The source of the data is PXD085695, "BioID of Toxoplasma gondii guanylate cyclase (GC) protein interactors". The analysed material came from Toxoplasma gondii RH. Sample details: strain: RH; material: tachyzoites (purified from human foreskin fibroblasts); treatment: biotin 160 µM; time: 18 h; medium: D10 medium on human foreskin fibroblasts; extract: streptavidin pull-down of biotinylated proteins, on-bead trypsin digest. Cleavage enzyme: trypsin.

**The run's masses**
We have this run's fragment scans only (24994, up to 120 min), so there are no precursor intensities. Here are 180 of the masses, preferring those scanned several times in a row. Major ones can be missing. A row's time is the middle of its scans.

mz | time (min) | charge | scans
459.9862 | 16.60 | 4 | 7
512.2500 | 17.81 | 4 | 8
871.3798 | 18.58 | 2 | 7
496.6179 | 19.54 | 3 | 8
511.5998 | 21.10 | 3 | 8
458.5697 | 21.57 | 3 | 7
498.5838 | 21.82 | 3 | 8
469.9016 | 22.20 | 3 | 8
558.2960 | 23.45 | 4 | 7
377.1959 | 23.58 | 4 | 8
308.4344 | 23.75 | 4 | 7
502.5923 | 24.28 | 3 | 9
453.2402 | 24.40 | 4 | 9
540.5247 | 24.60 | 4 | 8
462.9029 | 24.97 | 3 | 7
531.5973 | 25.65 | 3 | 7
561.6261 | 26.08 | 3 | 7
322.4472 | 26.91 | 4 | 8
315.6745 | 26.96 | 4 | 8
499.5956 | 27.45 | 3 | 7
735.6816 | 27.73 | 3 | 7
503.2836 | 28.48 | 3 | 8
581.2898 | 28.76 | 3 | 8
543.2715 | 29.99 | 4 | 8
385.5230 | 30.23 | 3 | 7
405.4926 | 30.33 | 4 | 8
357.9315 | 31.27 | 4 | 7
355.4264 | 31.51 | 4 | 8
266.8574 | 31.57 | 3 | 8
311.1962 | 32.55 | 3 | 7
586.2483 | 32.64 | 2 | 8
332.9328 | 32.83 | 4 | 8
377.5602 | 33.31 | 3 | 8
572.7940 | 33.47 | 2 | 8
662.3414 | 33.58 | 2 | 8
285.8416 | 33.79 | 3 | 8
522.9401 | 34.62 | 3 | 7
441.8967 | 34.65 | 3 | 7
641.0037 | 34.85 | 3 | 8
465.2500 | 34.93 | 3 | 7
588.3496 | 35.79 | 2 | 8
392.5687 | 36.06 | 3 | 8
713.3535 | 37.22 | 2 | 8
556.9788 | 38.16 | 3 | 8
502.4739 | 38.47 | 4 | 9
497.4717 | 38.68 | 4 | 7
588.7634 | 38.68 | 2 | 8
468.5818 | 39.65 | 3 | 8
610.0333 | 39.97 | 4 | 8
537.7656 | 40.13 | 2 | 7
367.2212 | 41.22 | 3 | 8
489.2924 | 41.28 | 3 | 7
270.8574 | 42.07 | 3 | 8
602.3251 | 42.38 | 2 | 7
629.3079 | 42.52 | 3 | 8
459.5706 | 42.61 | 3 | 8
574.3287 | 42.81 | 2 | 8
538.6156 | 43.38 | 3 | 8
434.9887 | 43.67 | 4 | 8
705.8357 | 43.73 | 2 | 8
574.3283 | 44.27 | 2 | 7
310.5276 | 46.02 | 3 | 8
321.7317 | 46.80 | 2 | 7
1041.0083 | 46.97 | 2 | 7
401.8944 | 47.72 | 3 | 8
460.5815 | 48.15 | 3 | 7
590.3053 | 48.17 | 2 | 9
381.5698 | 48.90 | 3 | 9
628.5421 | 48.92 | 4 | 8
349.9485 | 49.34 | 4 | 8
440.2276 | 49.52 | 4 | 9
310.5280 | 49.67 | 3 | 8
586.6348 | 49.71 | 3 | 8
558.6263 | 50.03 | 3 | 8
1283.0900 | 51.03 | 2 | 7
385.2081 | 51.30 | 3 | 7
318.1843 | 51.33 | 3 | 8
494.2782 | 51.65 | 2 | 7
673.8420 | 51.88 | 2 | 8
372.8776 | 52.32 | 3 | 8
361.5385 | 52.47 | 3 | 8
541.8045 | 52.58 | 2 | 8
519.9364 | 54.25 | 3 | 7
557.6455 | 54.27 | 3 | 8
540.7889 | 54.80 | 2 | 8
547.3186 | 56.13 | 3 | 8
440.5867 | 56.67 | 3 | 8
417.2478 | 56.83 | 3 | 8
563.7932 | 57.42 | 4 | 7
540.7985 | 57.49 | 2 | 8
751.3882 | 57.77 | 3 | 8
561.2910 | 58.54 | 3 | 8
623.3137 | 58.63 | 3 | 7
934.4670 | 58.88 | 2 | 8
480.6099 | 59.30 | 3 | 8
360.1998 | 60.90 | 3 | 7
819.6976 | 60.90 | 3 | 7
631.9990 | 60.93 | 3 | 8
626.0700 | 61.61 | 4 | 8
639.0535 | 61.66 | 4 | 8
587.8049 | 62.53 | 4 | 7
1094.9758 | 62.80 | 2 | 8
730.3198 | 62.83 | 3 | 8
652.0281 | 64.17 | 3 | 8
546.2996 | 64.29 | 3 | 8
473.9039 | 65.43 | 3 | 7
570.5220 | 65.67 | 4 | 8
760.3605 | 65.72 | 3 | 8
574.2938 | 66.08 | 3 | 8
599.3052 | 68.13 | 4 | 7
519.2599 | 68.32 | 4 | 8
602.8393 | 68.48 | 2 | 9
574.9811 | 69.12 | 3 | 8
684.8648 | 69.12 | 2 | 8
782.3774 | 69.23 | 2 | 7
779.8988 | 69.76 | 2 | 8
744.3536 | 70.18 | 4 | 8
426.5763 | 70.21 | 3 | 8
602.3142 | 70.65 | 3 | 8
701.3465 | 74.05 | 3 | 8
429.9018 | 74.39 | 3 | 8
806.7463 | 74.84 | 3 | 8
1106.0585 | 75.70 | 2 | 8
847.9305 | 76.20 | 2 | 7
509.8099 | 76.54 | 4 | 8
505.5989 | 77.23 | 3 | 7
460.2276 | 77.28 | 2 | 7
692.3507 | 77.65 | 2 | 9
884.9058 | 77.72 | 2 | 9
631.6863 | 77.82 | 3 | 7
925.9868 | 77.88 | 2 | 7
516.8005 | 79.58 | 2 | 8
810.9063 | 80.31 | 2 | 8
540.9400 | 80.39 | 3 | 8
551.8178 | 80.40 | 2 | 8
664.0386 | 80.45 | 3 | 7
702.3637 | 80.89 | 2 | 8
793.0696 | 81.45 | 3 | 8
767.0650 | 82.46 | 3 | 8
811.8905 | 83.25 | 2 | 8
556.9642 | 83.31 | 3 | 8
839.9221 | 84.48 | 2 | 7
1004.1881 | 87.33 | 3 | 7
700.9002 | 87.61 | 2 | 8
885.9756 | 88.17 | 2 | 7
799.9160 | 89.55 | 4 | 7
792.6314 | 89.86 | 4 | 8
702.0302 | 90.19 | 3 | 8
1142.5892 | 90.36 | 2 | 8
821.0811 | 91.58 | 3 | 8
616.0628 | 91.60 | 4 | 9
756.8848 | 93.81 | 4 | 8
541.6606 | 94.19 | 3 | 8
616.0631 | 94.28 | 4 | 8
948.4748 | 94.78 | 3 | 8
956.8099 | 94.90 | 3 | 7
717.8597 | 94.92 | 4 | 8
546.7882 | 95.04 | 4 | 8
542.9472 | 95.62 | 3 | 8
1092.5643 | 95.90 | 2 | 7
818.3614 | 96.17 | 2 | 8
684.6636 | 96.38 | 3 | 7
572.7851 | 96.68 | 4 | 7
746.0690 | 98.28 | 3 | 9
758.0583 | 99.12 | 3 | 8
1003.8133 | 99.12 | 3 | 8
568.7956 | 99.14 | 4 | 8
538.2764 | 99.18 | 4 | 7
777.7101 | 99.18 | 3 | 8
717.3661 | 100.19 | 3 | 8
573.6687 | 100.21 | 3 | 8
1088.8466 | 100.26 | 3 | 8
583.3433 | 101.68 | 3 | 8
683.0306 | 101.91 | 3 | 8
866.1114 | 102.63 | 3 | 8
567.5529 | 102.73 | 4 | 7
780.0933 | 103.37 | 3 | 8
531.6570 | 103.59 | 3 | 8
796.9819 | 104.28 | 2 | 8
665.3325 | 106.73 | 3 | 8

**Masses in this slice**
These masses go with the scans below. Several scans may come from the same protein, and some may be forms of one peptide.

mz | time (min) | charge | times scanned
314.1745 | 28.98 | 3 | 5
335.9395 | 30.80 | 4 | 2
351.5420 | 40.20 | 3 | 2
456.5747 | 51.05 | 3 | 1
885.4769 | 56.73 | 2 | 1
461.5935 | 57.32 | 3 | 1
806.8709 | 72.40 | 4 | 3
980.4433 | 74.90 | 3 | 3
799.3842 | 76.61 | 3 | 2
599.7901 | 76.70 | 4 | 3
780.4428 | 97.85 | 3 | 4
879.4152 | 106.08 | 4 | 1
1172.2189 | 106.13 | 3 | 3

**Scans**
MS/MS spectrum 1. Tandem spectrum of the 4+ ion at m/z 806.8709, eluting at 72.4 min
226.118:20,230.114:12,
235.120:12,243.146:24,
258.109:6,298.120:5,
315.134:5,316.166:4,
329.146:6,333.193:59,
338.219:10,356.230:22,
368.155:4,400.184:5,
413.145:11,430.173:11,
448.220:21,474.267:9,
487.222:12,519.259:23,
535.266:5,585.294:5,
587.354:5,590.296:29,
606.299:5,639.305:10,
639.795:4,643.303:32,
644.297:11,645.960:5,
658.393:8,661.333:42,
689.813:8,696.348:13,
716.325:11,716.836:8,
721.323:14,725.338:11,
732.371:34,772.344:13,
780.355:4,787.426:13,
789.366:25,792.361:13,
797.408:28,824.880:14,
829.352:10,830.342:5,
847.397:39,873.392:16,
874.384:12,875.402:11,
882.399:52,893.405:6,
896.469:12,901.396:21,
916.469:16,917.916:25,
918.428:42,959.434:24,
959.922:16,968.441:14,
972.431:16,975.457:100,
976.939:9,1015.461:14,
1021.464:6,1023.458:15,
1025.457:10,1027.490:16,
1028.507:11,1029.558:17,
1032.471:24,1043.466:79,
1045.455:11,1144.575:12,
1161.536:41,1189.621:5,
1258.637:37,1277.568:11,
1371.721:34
Labelled peaks: [(333.193, "y2 +WK"), (448.220, "y3 +D"), (519.259, "y4 +A"), (590.296, "y5 +A"), (661.333, "y6 +A"), (732.371, "y7 +A"), (847.397, "y8 +D"), (918.428, "y9 +A"), (975.457, "y10 +G"), (1161.536, "y11 +W"), (643.303, "b5"), (772.344, "b6 +E"), (901.396, "b7 +E"), (972.431, "b8 +A"), (1043.466, "b9 +A"), (689.813, "b12^2 +PHT"), (725.338, "b13^2 +A"), (789.366, "b14^2 +Q"), (824.880, "b15^2 +A"), (882.399, "b16^2 +D"), (917.916, "b17^2 +A"), (968.441, "b18^2 +T"), (645.960, "b18^3"), (1032.471, "b19^2 +Q"), (316.166, "y2-NH3"), (1025.457, "b9-H2O"), (716.325, "b13-H2O^2"), (780.355, "b14-H2O^2"), (873.392, "b16-H2O^2"), (959.434, "b18-H2O^2"), (959.922, "b18-NH3^2"), (1023.458, "b19-H2O^2"), (230.114, "internal TQ"), (235.120, "internal PH"), (258.109, "internal ADA"), (315.134, "internal QAD"), (329.146, "internal ADAA"), (430.173, "internal WGAD"), (535.266, "internal PHTAQ"), (606.299, "internal PHTAQA")]
Leading candidate: ERLEDEEAAPHTAQADATQWGADAAAADWK (0.99)
Source protein: Small ribosomal subunit protein uS2 (Q8MPF7)
Probably mixed in: NKLNDLEEALQQAK/2 at m/z 807.43, with b2 243.146, b3 356.230, y4 474.267, y5 587.354, y6 658.393, y9 1029.558, y11 1258.637, y12 1371.721

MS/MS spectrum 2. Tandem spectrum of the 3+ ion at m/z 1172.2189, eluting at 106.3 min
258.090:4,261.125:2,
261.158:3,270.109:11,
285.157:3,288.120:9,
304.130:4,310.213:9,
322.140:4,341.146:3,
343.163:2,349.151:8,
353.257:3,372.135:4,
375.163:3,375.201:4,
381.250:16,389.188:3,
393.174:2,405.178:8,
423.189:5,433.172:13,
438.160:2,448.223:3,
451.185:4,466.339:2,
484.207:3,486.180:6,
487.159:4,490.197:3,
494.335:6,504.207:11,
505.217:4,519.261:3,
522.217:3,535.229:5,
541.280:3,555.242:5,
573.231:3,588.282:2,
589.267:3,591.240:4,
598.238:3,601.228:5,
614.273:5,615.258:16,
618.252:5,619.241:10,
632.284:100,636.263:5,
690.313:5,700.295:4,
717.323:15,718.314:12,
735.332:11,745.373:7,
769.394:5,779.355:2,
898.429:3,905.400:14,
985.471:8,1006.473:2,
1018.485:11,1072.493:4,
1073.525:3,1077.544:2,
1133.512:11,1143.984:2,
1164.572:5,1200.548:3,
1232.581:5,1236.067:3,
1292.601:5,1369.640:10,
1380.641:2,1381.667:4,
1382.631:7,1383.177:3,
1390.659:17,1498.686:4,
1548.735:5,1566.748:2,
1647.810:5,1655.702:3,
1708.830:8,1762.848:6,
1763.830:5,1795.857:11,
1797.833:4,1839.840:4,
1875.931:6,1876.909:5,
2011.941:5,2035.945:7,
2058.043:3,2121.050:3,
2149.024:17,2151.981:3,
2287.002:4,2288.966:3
Labelled peaks: [(261.158, "y2 +NK"), (375.201, "y3 +N"), (535.229, "y4 +C[+57.0215]"), (632.284, "y5 +P"), (745.373, "y6 +I"), (905.400, "y7 +C[+57.0215]"), (1018.485, "y8 +I"), (1133.512, "y9 +D"), (1232.581, "y10 +V"), (1369.640, "y11 +H"), (1498.686, "y12 +E"), (1708.830, "y14 +PL"), (1795.857, "y15 +S"), (898.429, "y15^2"), (2011.941, "y17 +TD"), (1006.473, "y17^2"), (2287.002, "y19 +C[+57.0215]D"), (1143.984, "y19^2"), (1200.548, "y20^2 +L"), (1236.067, "y21^2 +A"), (1292.601, "y22^2 +I"), (1390.659, "y24^2 +PV"), (288.120, "b3 +ESA"), (451.185, "b4 +Y"), (522.217, "b5 +A"), (636.263, "b6 +N"), (735.332, "b7 +V"), (615.258, "y5-NH3"), (1381.667, "y24-H2O^2"), (270.109, "b3-H2O"), (433.172, "b4-H2O"), (504.207, "b5-H2O"), (618.252, "b6-H2O"), (619.241, "b6-NH3"), (717.323, "b7-H2O"), (718.314, "b7-NH3"), (423.189, "a4"), (258.090, "internal PC[+57.0215]"), (285.157, "internal ANV"), (304.130, "internal SAY-H2O"), (310.213, "internal PVI"), (322.140, "internal SAY"), (349.151, "internal YAN"), (372.135, "internal PC[+57.0215]N"), (381.250, "internal PVIA"), (448.223, "internal YANV"), (486.180, "internal PC[+57.0215]NN"), (490.197, "internal LC[+57.0215]DT"), (494.335, "internal PVIAL")]
Leading candidate: ESAYANVPVIALC[+57.0215]DTDSPLEHVDIC[+57.0215]IPC[+57.0215]NNK (0.99)
Source protein: Small ribosomal subunit protein uS2 (Q8MPF7)

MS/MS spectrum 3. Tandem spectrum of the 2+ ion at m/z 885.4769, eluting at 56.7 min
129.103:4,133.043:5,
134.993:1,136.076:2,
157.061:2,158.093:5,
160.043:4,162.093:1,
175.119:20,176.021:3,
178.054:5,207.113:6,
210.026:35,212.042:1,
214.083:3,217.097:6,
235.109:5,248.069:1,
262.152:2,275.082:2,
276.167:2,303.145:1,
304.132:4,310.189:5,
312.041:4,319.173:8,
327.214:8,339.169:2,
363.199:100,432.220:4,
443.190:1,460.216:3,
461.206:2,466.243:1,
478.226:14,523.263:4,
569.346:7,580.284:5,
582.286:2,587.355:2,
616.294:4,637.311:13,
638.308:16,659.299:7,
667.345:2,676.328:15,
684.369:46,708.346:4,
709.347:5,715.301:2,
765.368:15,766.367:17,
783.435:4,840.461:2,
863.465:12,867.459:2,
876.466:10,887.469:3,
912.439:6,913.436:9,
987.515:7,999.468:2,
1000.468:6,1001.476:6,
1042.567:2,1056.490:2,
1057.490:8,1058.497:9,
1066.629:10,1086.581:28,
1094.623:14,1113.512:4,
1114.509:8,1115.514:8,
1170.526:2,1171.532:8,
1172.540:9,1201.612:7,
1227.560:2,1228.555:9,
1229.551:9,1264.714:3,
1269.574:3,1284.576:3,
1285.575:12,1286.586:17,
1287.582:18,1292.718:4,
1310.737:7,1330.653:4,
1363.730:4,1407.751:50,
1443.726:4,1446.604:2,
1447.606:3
Labelled peaks: [(175.119, "y1 +R"), (276.167, "y2 +T"), (363.199, "y3 +S"), (478.226, "y4 +D"), (676.328, "y6 +PT"), (987.515, "y9 +TPI"), (1086.581, "y10 +V"), (1201.612, "y11 +D"), (1330.653, "y12 +E"), (1443.726, "y13 +I"), (327.214, "b3 +IGR"), (569.346, "b5 +IE"), (684.369, "b6 +D"), (783.435, "b7 +V"), (1094.623, "b10 +TPI"), (1292.718, "b12 +PT"), (1407.751, "b13 +D"), (158.093, "y1-NH3"), (460.216, "y4-H2O"), (659.299, "y6-NH3"), (310.189, "b3-NH3"), (667.345, "b6-NH3"), (867.459, "b8-NH3"), (1066.629, "a10"), (876.466, "p-H2O^2")]
Leading candidate: IGRIEDVTPIPTDSTR (0.99)
Source protein: 40s ribosomal protein S14, putative (BN1205_049265, A0A125YXW4)

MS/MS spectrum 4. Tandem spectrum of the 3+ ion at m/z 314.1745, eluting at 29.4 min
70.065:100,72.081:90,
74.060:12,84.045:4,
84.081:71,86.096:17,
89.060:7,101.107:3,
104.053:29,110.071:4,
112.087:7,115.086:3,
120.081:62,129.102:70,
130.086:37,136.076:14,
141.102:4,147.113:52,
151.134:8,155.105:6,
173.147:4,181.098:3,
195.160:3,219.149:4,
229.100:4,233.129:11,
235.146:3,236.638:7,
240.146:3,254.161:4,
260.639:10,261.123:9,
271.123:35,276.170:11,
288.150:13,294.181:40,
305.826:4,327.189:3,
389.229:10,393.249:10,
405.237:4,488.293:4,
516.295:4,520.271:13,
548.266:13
Labelled peaks: [(147.113, "y1 +K"), (74.060, "y1^2"), (294.181, "y2 +F"), (393.249, "y3 +V"), (327.189, "y5^2 +PY"), (405.237, "y6^2 +R"), (288.150, "b2 +MR"), (548.266, "b4 +PY"), (129.102, "y1-H2O"), (130.086, "y1-NH3"), (276.170, "y2-H2O"), (271.123, "b2-NH3"), (520.271, "a4"), (233.129, "internal PY-CO"), (254.161, "internal RP"), (261.123, "internal PY"), (516.295, "internal RPYV"), (70.065, "P immonium"), (72.081, "V immonium"), (84.081, "K-NH3 immonium"), (101.107, "K immonium"), (104.053, "M immonium"), (112.087, "R-NH3 immonium"), (120.081, "F immonium"), (136.076, "Y immonium")]
Leading candidate: MRPYVFK (0.99)
Source protein: Small ribosomal subunit protein uS2 (Q8MPF7)

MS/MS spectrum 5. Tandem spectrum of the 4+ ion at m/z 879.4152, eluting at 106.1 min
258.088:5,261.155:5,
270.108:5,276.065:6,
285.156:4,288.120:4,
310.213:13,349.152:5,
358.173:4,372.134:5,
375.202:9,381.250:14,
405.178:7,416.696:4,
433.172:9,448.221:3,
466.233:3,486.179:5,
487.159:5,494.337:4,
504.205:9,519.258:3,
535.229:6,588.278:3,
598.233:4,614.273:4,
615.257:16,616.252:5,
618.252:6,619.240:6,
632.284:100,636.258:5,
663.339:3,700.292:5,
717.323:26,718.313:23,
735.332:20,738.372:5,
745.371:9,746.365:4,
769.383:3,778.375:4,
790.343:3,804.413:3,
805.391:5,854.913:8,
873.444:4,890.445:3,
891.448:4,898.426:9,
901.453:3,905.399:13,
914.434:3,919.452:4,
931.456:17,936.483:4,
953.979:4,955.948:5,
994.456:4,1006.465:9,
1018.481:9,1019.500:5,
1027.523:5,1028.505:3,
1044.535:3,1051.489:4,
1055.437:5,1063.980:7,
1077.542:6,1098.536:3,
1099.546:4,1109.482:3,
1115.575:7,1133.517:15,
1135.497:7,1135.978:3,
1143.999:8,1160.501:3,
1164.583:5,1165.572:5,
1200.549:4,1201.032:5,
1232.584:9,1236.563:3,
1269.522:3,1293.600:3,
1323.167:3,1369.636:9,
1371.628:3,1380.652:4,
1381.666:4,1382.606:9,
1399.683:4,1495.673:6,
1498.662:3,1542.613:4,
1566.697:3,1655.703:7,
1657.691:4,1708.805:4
The same neutral mass as scan 2, at another charge and at about the same time. The peaks in common include scan 2's y10, y11, y12, y14, y15^2, y17^2, y19^2 and y20^2.
Labelled peaks: [(261.155, "y2 +NK"), (375.202, "y3 +N"), (535.229, "y4 +C[+57.0215]"), (632.284, "y5 +P"), (745.371, "y6 +I"), (905.399, "y7 +C[+57.0215]"), (1018.481, "y8 +I"), (1133.517, "y9 +D"), (1232.584, "y10 +V"), (1369.636, "y11 +H"), (1498.662, "y12 +E"), (1708.805, "y14 +PL"), (854.913, "y14^2"), (898.426, "y15^2 +S"), (955.948, "y16^2 +D"), (1006.465, "y17^2 +T"), (1063.980, "y18^2 +D"), (1143.999, "y19^2 +C[+57.0215]"), (1200.549, "y20^2 +L"), (288.120, "b3 +ESA"), (636.258, "b6 +YAN"), (735.332, "b7 +V"), (931.456, "b9 +PV"), (1044.535, "b10 +I"), (1115.575, "b11 +A"), (358.173, "y3-NH3"), (615.257, "y5-NH3"), (1135.497, "y19-NH3^2"), (1381.666, "y24-H2O^2"), (270.108, "b3-H2O"), (433.172, "b4-H2O"), (504.205, "b5-H2O"), (618.252, "b6-H2O"), (619.240, "b6-NH3"), (717.323, "b7-H2O"), (718.313, "b7-NH3"), (914.434, "b9-NH3"), (1027.523, "b10-NH3"), (1098.536, "b11-NH3"), (276.065, "internal C[+57.0215]D"), (285.156, "internal ANV"), (310.213, "internal PVI"), (349.152, "internal YAN"), (372.134, "internal PC[+57.0215]N"), (381.250, "internal PVIA"), (448.221, "internal YANV"), (486.179, "internal PC[+57.0215]NN"), (494.337, "internal PVIAL"), (1099.546, "b11-NH3 13C")]
Leading candidate: ESAYANVPVIALC[+57.0215]DTDSPLEHVDIC[+57.0215]IPC[+57.0215]NNK (0.99)
Source protein: Small ribosomal subunit protein uS2 (Q8MPF7)

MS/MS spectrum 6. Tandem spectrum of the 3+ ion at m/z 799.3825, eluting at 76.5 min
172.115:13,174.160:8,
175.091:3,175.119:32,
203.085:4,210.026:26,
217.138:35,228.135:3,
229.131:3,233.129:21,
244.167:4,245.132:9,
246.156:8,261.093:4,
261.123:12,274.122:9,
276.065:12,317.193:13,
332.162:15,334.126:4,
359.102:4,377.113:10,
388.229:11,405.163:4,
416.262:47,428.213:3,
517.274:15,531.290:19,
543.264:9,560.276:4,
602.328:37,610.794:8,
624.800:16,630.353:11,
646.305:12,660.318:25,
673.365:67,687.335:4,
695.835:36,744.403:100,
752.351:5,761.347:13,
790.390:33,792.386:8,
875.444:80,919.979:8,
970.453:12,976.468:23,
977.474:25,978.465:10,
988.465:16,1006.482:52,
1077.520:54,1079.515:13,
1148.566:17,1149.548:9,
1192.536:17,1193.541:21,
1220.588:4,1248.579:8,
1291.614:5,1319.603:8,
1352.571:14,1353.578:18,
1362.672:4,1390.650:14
Labelled peaks: [(175.119, "y1 +R"), (246.156, "y2 +A"), (317.193, "y3 +A"), (416.262, "y4 +V"), (531.290, "y5 +D"), (602.328, "y6 +A"), (673.365, "y7 +A"), (744.403, "y8 +A"), (875.444, "y9 +M"), (1006.482, "y10 +M"), (1077.520, "y11 +A"), (1148.566, "y12 +A"), (988.465, "b9"), (543.264, "b10^2 +P"), (1248.579, "b11 +Y"), (624.800, "b11^2"), (1319.603, "b12 +A"), (660.318, "b12^2"), (1390.650, "b13 +A"), (695.835, "b13^2"), (761.347, "b14^2 +M"), (229.131, "y2-NH3"), (970.453, "b9-H2O"), (752.351, "b14-H2O^2"), (1220.588, "a11"), (1362.672, "a13"), (175.091, "internal AM-CO"), (203.085, "internal AM"), (233.129, "internal PY-CO"), (261.123, "internal PY"), (274.122, "internal AAM"), (332.162, "internal PYA"), (334.126, "internal AMM"), (405.163, "internal AAMM")]
Leading candidate: VKADRDESSPYAAMMAAADVAAR (0.99)
Source protein: 40s ribosomal protein S14, putative (BN1205_049265, A0A125YXW4)

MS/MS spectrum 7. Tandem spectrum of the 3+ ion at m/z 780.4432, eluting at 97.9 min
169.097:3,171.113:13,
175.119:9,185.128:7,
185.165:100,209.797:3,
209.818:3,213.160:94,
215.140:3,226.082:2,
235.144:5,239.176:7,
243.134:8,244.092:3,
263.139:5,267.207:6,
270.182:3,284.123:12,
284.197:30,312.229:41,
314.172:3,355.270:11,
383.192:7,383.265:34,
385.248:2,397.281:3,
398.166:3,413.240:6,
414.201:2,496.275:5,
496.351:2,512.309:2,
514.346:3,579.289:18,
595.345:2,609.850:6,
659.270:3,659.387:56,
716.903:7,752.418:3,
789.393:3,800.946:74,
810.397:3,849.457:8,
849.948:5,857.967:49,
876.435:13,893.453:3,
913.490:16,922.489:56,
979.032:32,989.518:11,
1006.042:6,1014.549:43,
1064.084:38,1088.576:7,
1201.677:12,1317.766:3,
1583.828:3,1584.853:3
Labelled peaks: [(175.119, "y1 +R"), (579.289, "y5"), (893.453, "y8 +SAR"), (609.850, "y11^2 +LVI"), (1317.766, "y12 +V"), (659.387, "y12^2"), (716.903, "y13^2 +D"), (752.418, "y14^2 +A"), (800.946, "y15^2 +P"), (857.967, "y16^2 +N"), (922.489, "y17^2 +E"), (979.032, "y18^2 +I"), (1014.549, "y19^2 +A"), (1064.084, "y20^2 +V"), (213.160, "b2 +VI"), (312.229, "b3 +V"), (383.265, "b4 +A"), (496.351, "b5 +I"), (876.435, "y8-NH3"), (989.518, "y9-NH3"), (1201.677, "y11-NH3"), (849.457, "y16-NH3^2"), (913.490, "y17-H2O^2"), (1006.042, "y19-NH3^2"), (185.165, "a2"), (355.270, "a4"), (169.097, "internal PA"), (171.113, "internal VA"), (185.128, "internal AI"), (215.140, "internal IE-CO"), (226.082, "internal EN-H2O"), (243.134, "internal IE"), (244.092, "internal EN"), (284.123, "internal PAD"), (284.197, "internal IVA"), (314.172, "internal AIE"), (383.192, "internal PADV"), (397.281, "internal IVAI"), (398.166, "internal NPAD"), (413.240, "internal VAIE"), (496.275, "internal PADVL"), (595.345, "internal PADVLV")]
Leading candidate: VIVAIENPADVLVISARPYGSR (0.99)
Source protein: Small ribosomal subunit protein uS2 (Q8MPF7)

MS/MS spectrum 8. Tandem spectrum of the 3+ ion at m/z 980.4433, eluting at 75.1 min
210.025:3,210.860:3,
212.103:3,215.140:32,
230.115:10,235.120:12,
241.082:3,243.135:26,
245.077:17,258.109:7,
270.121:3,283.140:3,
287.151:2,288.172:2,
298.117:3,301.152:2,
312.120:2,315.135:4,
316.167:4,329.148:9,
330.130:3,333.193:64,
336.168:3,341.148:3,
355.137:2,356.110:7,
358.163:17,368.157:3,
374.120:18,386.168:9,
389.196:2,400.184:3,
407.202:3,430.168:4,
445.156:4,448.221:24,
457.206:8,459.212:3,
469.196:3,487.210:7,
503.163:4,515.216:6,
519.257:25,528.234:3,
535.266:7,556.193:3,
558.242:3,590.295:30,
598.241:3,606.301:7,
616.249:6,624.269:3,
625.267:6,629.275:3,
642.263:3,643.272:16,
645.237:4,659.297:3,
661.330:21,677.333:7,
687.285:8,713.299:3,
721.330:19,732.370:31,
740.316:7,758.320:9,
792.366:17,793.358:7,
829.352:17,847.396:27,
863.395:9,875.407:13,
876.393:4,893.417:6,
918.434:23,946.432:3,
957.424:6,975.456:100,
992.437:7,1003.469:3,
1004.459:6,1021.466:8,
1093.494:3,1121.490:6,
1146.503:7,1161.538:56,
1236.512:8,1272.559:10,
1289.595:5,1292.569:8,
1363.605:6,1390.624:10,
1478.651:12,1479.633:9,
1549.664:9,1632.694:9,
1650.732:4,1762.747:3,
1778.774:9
Compared with scan 1, this peptide measures about 285.15 Da lighter. Shared peaks include scan 1's y4, y5, y6, y7, y8, y9, y10 and y11. Shifted by that mass: that scan's b5 to 358.163 (b3 here), b6 to 487.210 (b4 here), b7 to 616.249 (b5 here), b8 to 687.285 (b6 here), b9 to 758.320 (b7 here).
Labelled peaks: [(333.193, "y2 +WK"), (448.221, "y3 +D"), (519.257, "y4 +A"), (590.295, "y5 +A"), (661.330, "y6 +A"), (732.370, "y7 +A"), (847.396, "y8 +D"), (918.434, "y9 +A"), (975.456, "y10 +G"), (1161.538, "y11 +W"), (1289.595, "y12 +Q"), (243.135, "b2 +LE"), (358.163, "b3 +D"), (487.210, "b4 +E"), (616.249, "b5 +E"), (687.285, "b6 +A"), (758.320, "b7 +A"), (992.437, "b9 +PH"), (1093.494, "b10 +T"), (1292.569, "b12 +AQ"), (1363.605, "b13 +A"), (1478.651, "b14 +D"), (1549.664, "b15 +A"), (1650.732, "b16 +T"), (1778.774, "b17 +Q"), (316.167, "y2-NH3"), (1272.559, "y12-NH3"), (469.196, "b4-H2O"), (598.241, "b5-H2O"), (740.316, "b7-H2O"), (1146.503, "b11-H2O"), (215.140, "a2"), (459.212, "a4"), (212.103, "internal TQ-H2O"), (230.115, "internal TQ"), (235.120, "internal PH"), (245.077, "internal ED"), (258.109, "internal ADA"), (283.140, "internal TAQ-H2O"), (301.152, "internal TAQ"), (312.120, "internal EEA-H2O"), (329.148, "internal ADAA"), (330.130, "internal EEA"), (336.168, "internal PHT"), (356.110, "internal EDE-H2O"), (374.120, "internal EDE"), (386.168, "internal AQAD"), (407.202, "internal APHT"), (445.156, "internal DEEA"), (503.163, "internal EDEE"), (535.266, "internal PHTAQ"), (606.301, "internal PHTAQA")]
Leading candidate: LEDEEAAPHTAQADATQWGADAAAADWK (0.99)
Source protein: Small ribosomal subunit protein uS2 (Q8MPF7)

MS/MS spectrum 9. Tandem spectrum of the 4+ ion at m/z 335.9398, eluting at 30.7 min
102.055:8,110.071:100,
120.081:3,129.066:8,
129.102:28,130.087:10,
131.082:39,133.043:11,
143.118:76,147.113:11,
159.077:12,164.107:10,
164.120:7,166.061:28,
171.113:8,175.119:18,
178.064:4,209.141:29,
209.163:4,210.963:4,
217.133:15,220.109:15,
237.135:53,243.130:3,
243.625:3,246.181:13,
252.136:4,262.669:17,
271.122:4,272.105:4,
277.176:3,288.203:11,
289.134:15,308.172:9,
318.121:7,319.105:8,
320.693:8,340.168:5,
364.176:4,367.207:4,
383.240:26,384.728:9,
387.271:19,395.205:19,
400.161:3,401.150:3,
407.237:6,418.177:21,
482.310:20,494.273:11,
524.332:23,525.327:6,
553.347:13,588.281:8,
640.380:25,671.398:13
Labelled peaks: [(147.113, "y1 +K"), (246.181, "y2 +V"), (383.240, "y3 +H"), (482.310, "y4 +V"), (553.347, "y5 +A"), (277.176, "y5^2"), (640.380, "y6 +S"), (320.693, "y6^2"), (289.134, "b2 +C[+57.0215]K"), (418.177, "b3 +E"), (588.281, "b5 +LG"), (129.102, "y1-H2O"), (130.087, "y1-NH3"), (271.122, "b2-H2O"), (272.105, "b2-NH3"), (400.161, "b3-H2O"), (401.150, "b3-NH3"), (133.043, "a1"), (308.172, "internal AVH"), (395.205, "internal SAVH"), (102.055, "E immonium"), (110.071, "H immonium")]
Leading candidate: C[+57.0215]KELGISAVHVK (0.99)
Source protein: 40s ribosomal protein S14, putative (BN1205_049265, A0A125YXW4)

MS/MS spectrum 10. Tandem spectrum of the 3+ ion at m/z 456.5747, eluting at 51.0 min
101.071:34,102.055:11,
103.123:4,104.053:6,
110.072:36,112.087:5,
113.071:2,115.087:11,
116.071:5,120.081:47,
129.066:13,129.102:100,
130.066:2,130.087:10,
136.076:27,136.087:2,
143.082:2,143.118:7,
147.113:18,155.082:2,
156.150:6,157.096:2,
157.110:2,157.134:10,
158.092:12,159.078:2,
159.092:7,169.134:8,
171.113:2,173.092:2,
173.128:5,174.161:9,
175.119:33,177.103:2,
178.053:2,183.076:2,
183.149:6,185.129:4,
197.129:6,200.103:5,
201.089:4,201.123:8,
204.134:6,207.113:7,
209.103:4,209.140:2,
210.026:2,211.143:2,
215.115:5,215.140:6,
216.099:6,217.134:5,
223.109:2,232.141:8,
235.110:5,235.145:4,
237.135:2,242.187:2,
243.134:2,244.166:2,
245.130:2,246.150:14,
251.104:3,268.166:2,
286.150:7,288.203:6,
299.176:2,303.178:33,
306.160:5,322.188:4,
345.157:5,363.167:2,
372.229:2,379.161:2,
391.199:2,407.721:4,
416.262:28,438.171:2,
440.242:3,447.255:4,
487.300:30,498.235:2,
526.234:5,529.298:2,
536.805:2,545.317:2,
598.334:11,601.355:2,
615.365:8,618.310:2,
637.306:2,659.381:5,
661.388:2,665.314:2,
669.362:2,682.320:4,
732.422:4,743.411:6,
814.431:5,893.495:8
Labelled peaks: [(175.119, "y1 +R"), (232.141, "y2 +G"), (303.178, "y3 +A"), (416.262, "y4 +I"), (487.300, "y5 +A"), (615.365, "y6 +Q"), (743.411, "y8 +GA"), (235.110, "b2 +FS"), (363.167, "b3 +Q"), (526.234, "b4 +Y"), (682.320, "b6 +VG"), (157.110, "y1-H2O"), (158.092, "y1-NH3"), (215.115, "y2-NH3"), (286.150, "y3-NH3"), (598.334, "y6-NH3"), (669.362, "y7-NH3"), (345.157, "b3-H2O"), (207.113, "a2"), (498.235, "a4"), (379.161, "internal SQY"), (391.199, "internal QYV"), (101.071, "Q immonium"), (112.087, "R-NH3 immonium"), (120.081, "F immonium"), (136.076, "Y immonium")]
Leading candidate: FSQYVGAQAIAGR (0.99)
Source protein: Small ribosomal subunit protein uS2 (Q8MPF7)

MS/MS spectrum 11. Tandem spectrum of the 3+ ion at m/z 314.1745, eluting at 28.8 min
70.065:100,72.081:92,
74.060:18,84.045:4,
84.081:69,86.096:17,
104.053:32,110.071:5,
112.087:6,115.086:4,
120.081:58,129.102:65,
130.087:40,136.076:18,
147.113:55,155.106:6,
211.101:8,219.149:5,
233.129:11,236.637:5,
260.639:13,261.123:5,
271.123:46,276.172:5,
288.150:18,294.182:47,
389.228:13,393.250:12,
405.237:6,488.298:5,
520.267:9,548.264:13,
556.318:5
The same precursor as scan 4. The peaks in common include scan 4's b2, b4, y1, y1^2, y2, y3 and y6^2.
Labelled peaks: [(147.113, "y1 +K"), (74.060, "y1^2"), (294.182, "y2 +F"), (393.250, "y3 +V"), (556.318, "y4 +Y"), (405.237, "y6^2 +RP"), (288.150, "b2 +MR"), (548.264, "b4 +PY"), (129.102, "y1-H2O"), (130.087, "y1-NH3"), (276.172, "y2-H2O"), (271.123, "b2-NH3"), (520.267, "a4"), (233.129, "internal PY-CO"), (261.123, "internal PY"), (70.065, "P immonium"), (72.081, "V immonium"), (84.081, "K-NH3 immonium"), (104.053, "M immonium"), (112.087, "R-NH3 immonium"), (120.081, "F immonium"), (136.076, "Y immonium")]
Leading candidate: MRPYVFK (0.99)
Source protein: Small ribosomal subunit protein uS2 (Q8MPF7)

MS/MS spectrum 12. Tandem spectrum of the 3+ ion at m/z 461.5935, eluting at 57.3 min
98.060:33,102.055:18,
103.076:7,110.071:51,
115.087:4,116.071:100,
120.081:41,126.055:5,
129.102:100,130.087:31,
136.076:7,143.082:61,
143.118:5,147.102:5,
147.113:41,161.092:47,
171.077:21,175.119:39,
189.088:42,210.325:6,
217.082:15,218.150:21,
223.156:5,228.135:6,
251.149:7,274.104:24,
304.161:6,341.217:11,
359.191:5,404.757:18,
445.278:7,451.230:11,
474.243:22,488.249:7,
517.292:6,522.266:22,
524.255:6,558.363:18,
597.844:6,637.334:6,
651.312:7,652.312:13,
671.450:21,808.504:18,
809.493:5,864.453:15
Labelled peaks: [(147.113, "y1 +K"), (218.150, "y2 +A"), (445.278, "y4 +NL"), (558.363, "y5 +I"), (671.450, "y6 +L"), (808.504, "y7 +H"), (404.757, "y7^2"), (597.844, "y11^2"), (189.088, "b2 +ST"), (129.102, "y1-H2O"), (130.087, "y1-NH3"), (171.077, "b2-H2O"), (161.092, "a2"), (274.104, "internal SEG"), (341.217, "internal LIN"), (102.055, "E immonium"), (110.071, "H immonium")]
Leading candidate: STSEGIHLINLAK (0.99)
Source protein: Small ribosomal subunit protein uS2 (Q8MPF7)

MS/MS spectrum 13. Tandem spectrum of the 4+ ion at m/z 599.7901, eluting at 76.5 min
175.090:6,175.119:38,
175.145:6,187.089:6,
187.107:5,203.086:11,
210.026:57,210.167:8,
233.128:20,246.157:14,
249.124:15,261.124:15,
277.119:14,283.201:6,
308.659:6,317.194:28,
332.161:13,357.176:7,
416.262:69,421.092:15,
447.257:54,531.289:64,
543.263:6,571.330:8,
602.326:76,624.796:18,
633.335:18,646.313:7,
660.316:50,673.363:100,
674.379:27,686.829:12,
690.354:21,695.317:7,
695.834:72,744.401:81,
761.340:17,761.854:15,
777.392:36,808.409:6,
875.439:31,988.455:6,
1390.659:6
The same neutral mass as scan 6, at another charge and at about the same time. Shared peaks include scan 6's y2, y3, y4, y5, y6, y7, y8 and y9.
Labelled peaks: [(175.119, "y1 +R"), (246.157, "y2 +A"), (317.194, "y3 +A"), (416.262, "y4 +V"), (531.289, "y5 +D"), (602.326, "y6 +A"), (673.363, "y7 +A"), (744.401, "y8 +A"), (875.439, "y9 +M"), (543.263, "b10^2"), (624.796, "b11^2 +Y"), (660.316, "b12^2 +A"), (1390.659, "b13 +A"), (695.834, "b13^2"), (686.829, "b13-H2O^2"), (175.090, "internal AM-CO"), (203.086, "internal AM"), (233.128, "internal PY-CO"), (261.124, "internal PY"), (332.161, "internal PYA"), (357.176, "internal AADV")]
Leading candidate: VKADRDESSPYAAMMAAADVAAR (0.99)
Source protein: 40s ribosomal protein S14, putative (BN1205_049265, A0A125YXW4)

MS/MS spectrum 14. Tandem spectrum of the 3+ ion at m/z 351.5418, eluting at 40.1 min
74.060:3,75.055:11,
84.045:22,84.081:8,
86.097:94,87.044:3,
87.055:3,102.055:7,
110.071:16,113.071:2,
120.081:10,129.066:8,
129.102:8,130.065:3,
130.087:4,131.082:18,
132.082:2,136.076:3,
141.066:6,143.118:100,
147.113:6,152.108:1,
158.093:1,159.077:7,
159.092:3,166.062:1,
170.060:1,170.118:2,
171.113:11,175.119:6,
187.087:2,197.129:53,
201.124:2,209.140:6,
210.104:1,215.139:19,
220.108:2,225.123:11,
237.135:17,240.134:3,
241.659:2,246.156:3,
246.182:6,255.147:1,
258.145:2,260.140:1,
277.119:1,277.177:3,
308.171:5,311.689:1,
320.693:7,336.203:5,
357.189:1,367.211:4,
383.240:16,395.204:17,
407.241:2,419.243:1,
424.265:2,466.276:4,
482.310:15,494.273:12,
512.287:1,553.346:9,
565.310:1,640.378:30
Compared with scan 9, this peptide measures about 288.13 Da lighter. The peaks in common include scan 9's y1, y2, y3, y4, y5, y5^2, y6 and y6^2.
Labelled peaks: [(147.113, "y1 +K"), (74.060, "y1^2"), (246.182, "y2 +V"), (383.240, "y3 +H"), (482.310, "y4 +V"), (241.659, "y4^2"), (553.346, "y5 +A"), (277.177, "y5^2"), (640.378, "y6 +S"), (320.693, "y6^2"), (129.102, "y1-H2O"), (130.087, "y1-NH3"), (311.689, "y6-H2O^2"), (225.123, "b2-H2O"), (102.055, "a1"), (215.139, "a2"), (240.134, "internal GIS-H2O"), (258.145, "internal GIS"), (308.171, "internal AVH"), (336.203, "internal VHV"), (395.204, "internal SAVH"), (407.241, "internal AVHV"), (84.045, "E-H2O immonium"), (84.081, "K-NH3 immonium"), (86.097, "L/I immonium"), (110.071, "H immonium")]
Leading candidate: ELGISAVHVK (0.99)
Source protein: 40s ribosomal protein S14, putative (BN1205_049265, A0A125YXW4)

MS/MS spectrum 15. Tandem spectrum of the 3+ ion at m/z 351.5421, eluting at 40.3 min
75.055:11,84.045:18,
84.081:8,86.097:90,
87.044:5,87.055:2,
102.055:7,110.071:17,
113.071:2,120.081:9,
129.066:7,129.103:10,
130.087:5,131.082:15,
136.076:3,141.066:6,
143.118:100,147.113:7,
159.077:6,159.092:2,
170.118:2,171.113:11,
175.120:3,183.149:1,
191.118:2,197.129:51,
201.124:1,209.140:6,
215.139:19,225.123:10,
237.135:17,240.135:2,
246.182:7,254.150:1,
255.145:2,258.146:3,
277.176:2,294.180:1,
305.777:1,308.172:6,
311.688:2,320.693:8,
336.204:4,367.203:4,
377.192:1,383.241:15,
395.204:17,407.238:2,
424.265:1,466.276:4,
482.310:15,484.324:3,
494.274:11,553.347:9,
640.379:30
Same precursor as scan 14 and at about the same time. The peaks in common include that scan's y1, y2, y3, y4, y5, y5^2, y6 and y6^2.
Labelled peaks: [(147.113, "y1 +K"), (246.182, "y2 +V"), (383.241, "y3 +H"), (482.310, "y4 +V"), (553.347, "y5 +A"), (277.176, "y5^2"), (640.379, "y6 +S"), (320.693, "y6^2"), (129.103, "y1-H2O"), (130.087, "y1-NH3"), (311.688, "y6-H2O^2"), (225.123, "b2-H2O"), (102.055, "a1"), (215.139, "a2"), (240.135, "internal GIS-H2O"), (258.146, "internal GIS"), (308.172, "internal AVH"), (336.204, "internal VHV"), (395.204, "internal SAVH"), (407.238, "internal AVHV"), (84.045, "E-H2O immonium"), (84.081, "K-NH3 immonium"), (86.097, "L/I immonium"), (110.071, "H immonium")]
Leading candidate: ELGISAVHVK (0.99)
Source protein: 40s ribosomal protein S14, putative (BN1205_049265, A0A125YXW4)

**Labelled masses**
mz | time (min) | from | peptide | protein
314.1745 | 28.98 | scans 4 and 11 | MRPYVFK | Small ribosomal subunit protein uS2 (Q8MPF7)
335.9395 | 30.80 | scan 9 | C[+57.0215]KELGISAVHVK | 40s ribosomal protein S14, putative (A0A125YXW4)
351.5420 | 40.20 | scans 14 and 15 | ELGISAVHVK | 40s ribosomal protein S14, putative (A0A125YXW4)
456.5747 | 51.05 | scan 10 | FSQYVGAQAIAGR | Small ribosomal subunit protein uS2 (Q8MPF7)
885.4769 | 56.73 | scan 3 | IGRIEDVTPIPTDSTR | 40s ribosomal protein S14, putative (A0A125YXW4)
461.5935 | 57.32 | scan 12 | STSEGIHLINLAK | Small ribosomal subunit protein uS2 (Q8MPF7)
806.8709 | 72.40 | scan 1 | ERLEDEEAAPHTAQADATQWGADAAAADWK | Small ribosomal subunit protein uS2 (Q8MPF7)
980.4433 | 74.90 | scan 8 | LEDEEAAPHTAQADATQWGADAAAADWK | Small ribosomal subunit protein uS2 (Q8MPF7)
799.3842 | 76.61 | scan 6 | VKADRDESSPYAAMMAAADVAAR | 40s ribosomal protein S14, putative (A0A125YXW4)
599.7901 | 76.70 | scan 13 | VKADRDESSPYAAMMAAADVAAR | 40s ribosomal protein S14, putative (A0A125YXW4)
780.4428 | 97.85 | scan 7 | VIVAIENPADVLVISARPYGSR | Small ribosomal subunit protein uS2 (Q8MPF7)
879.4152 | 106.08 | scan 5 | ESAYANVPVIALC[+57.0215]DTDSPLEHVDIC[+57.0215]IPC[+57.0215]NNK | Small ribosomal subunit protein uS2 (Q8MPF7)
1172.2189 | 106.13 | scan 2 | ESAYANVPVIALC[+57.0215]DTDSPLEHVDIC[+57.0215]IPC[+57.0215]NNK | Small ribosomal subunit protein uS2 (Q8MPF7)

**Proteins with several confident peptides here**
- Scans 1, 2, 4, 5, 7, 8, 10, 11 and 12: 7 peptides of Small ribosomal subunit protein uS2 (Q8MPF7). These scans cover residues 35-54, 65-86, 91-103, 137-167 and 216-245 of its 287 residues.
- Scans 3, 6, 9, 13, 14 and 15: 4 peptides of 40s ribosomal protein S14, putative (BN1205_049265, A0A125YXW4). These scans cover residues 67-101 and 131-146 of its 156 residues.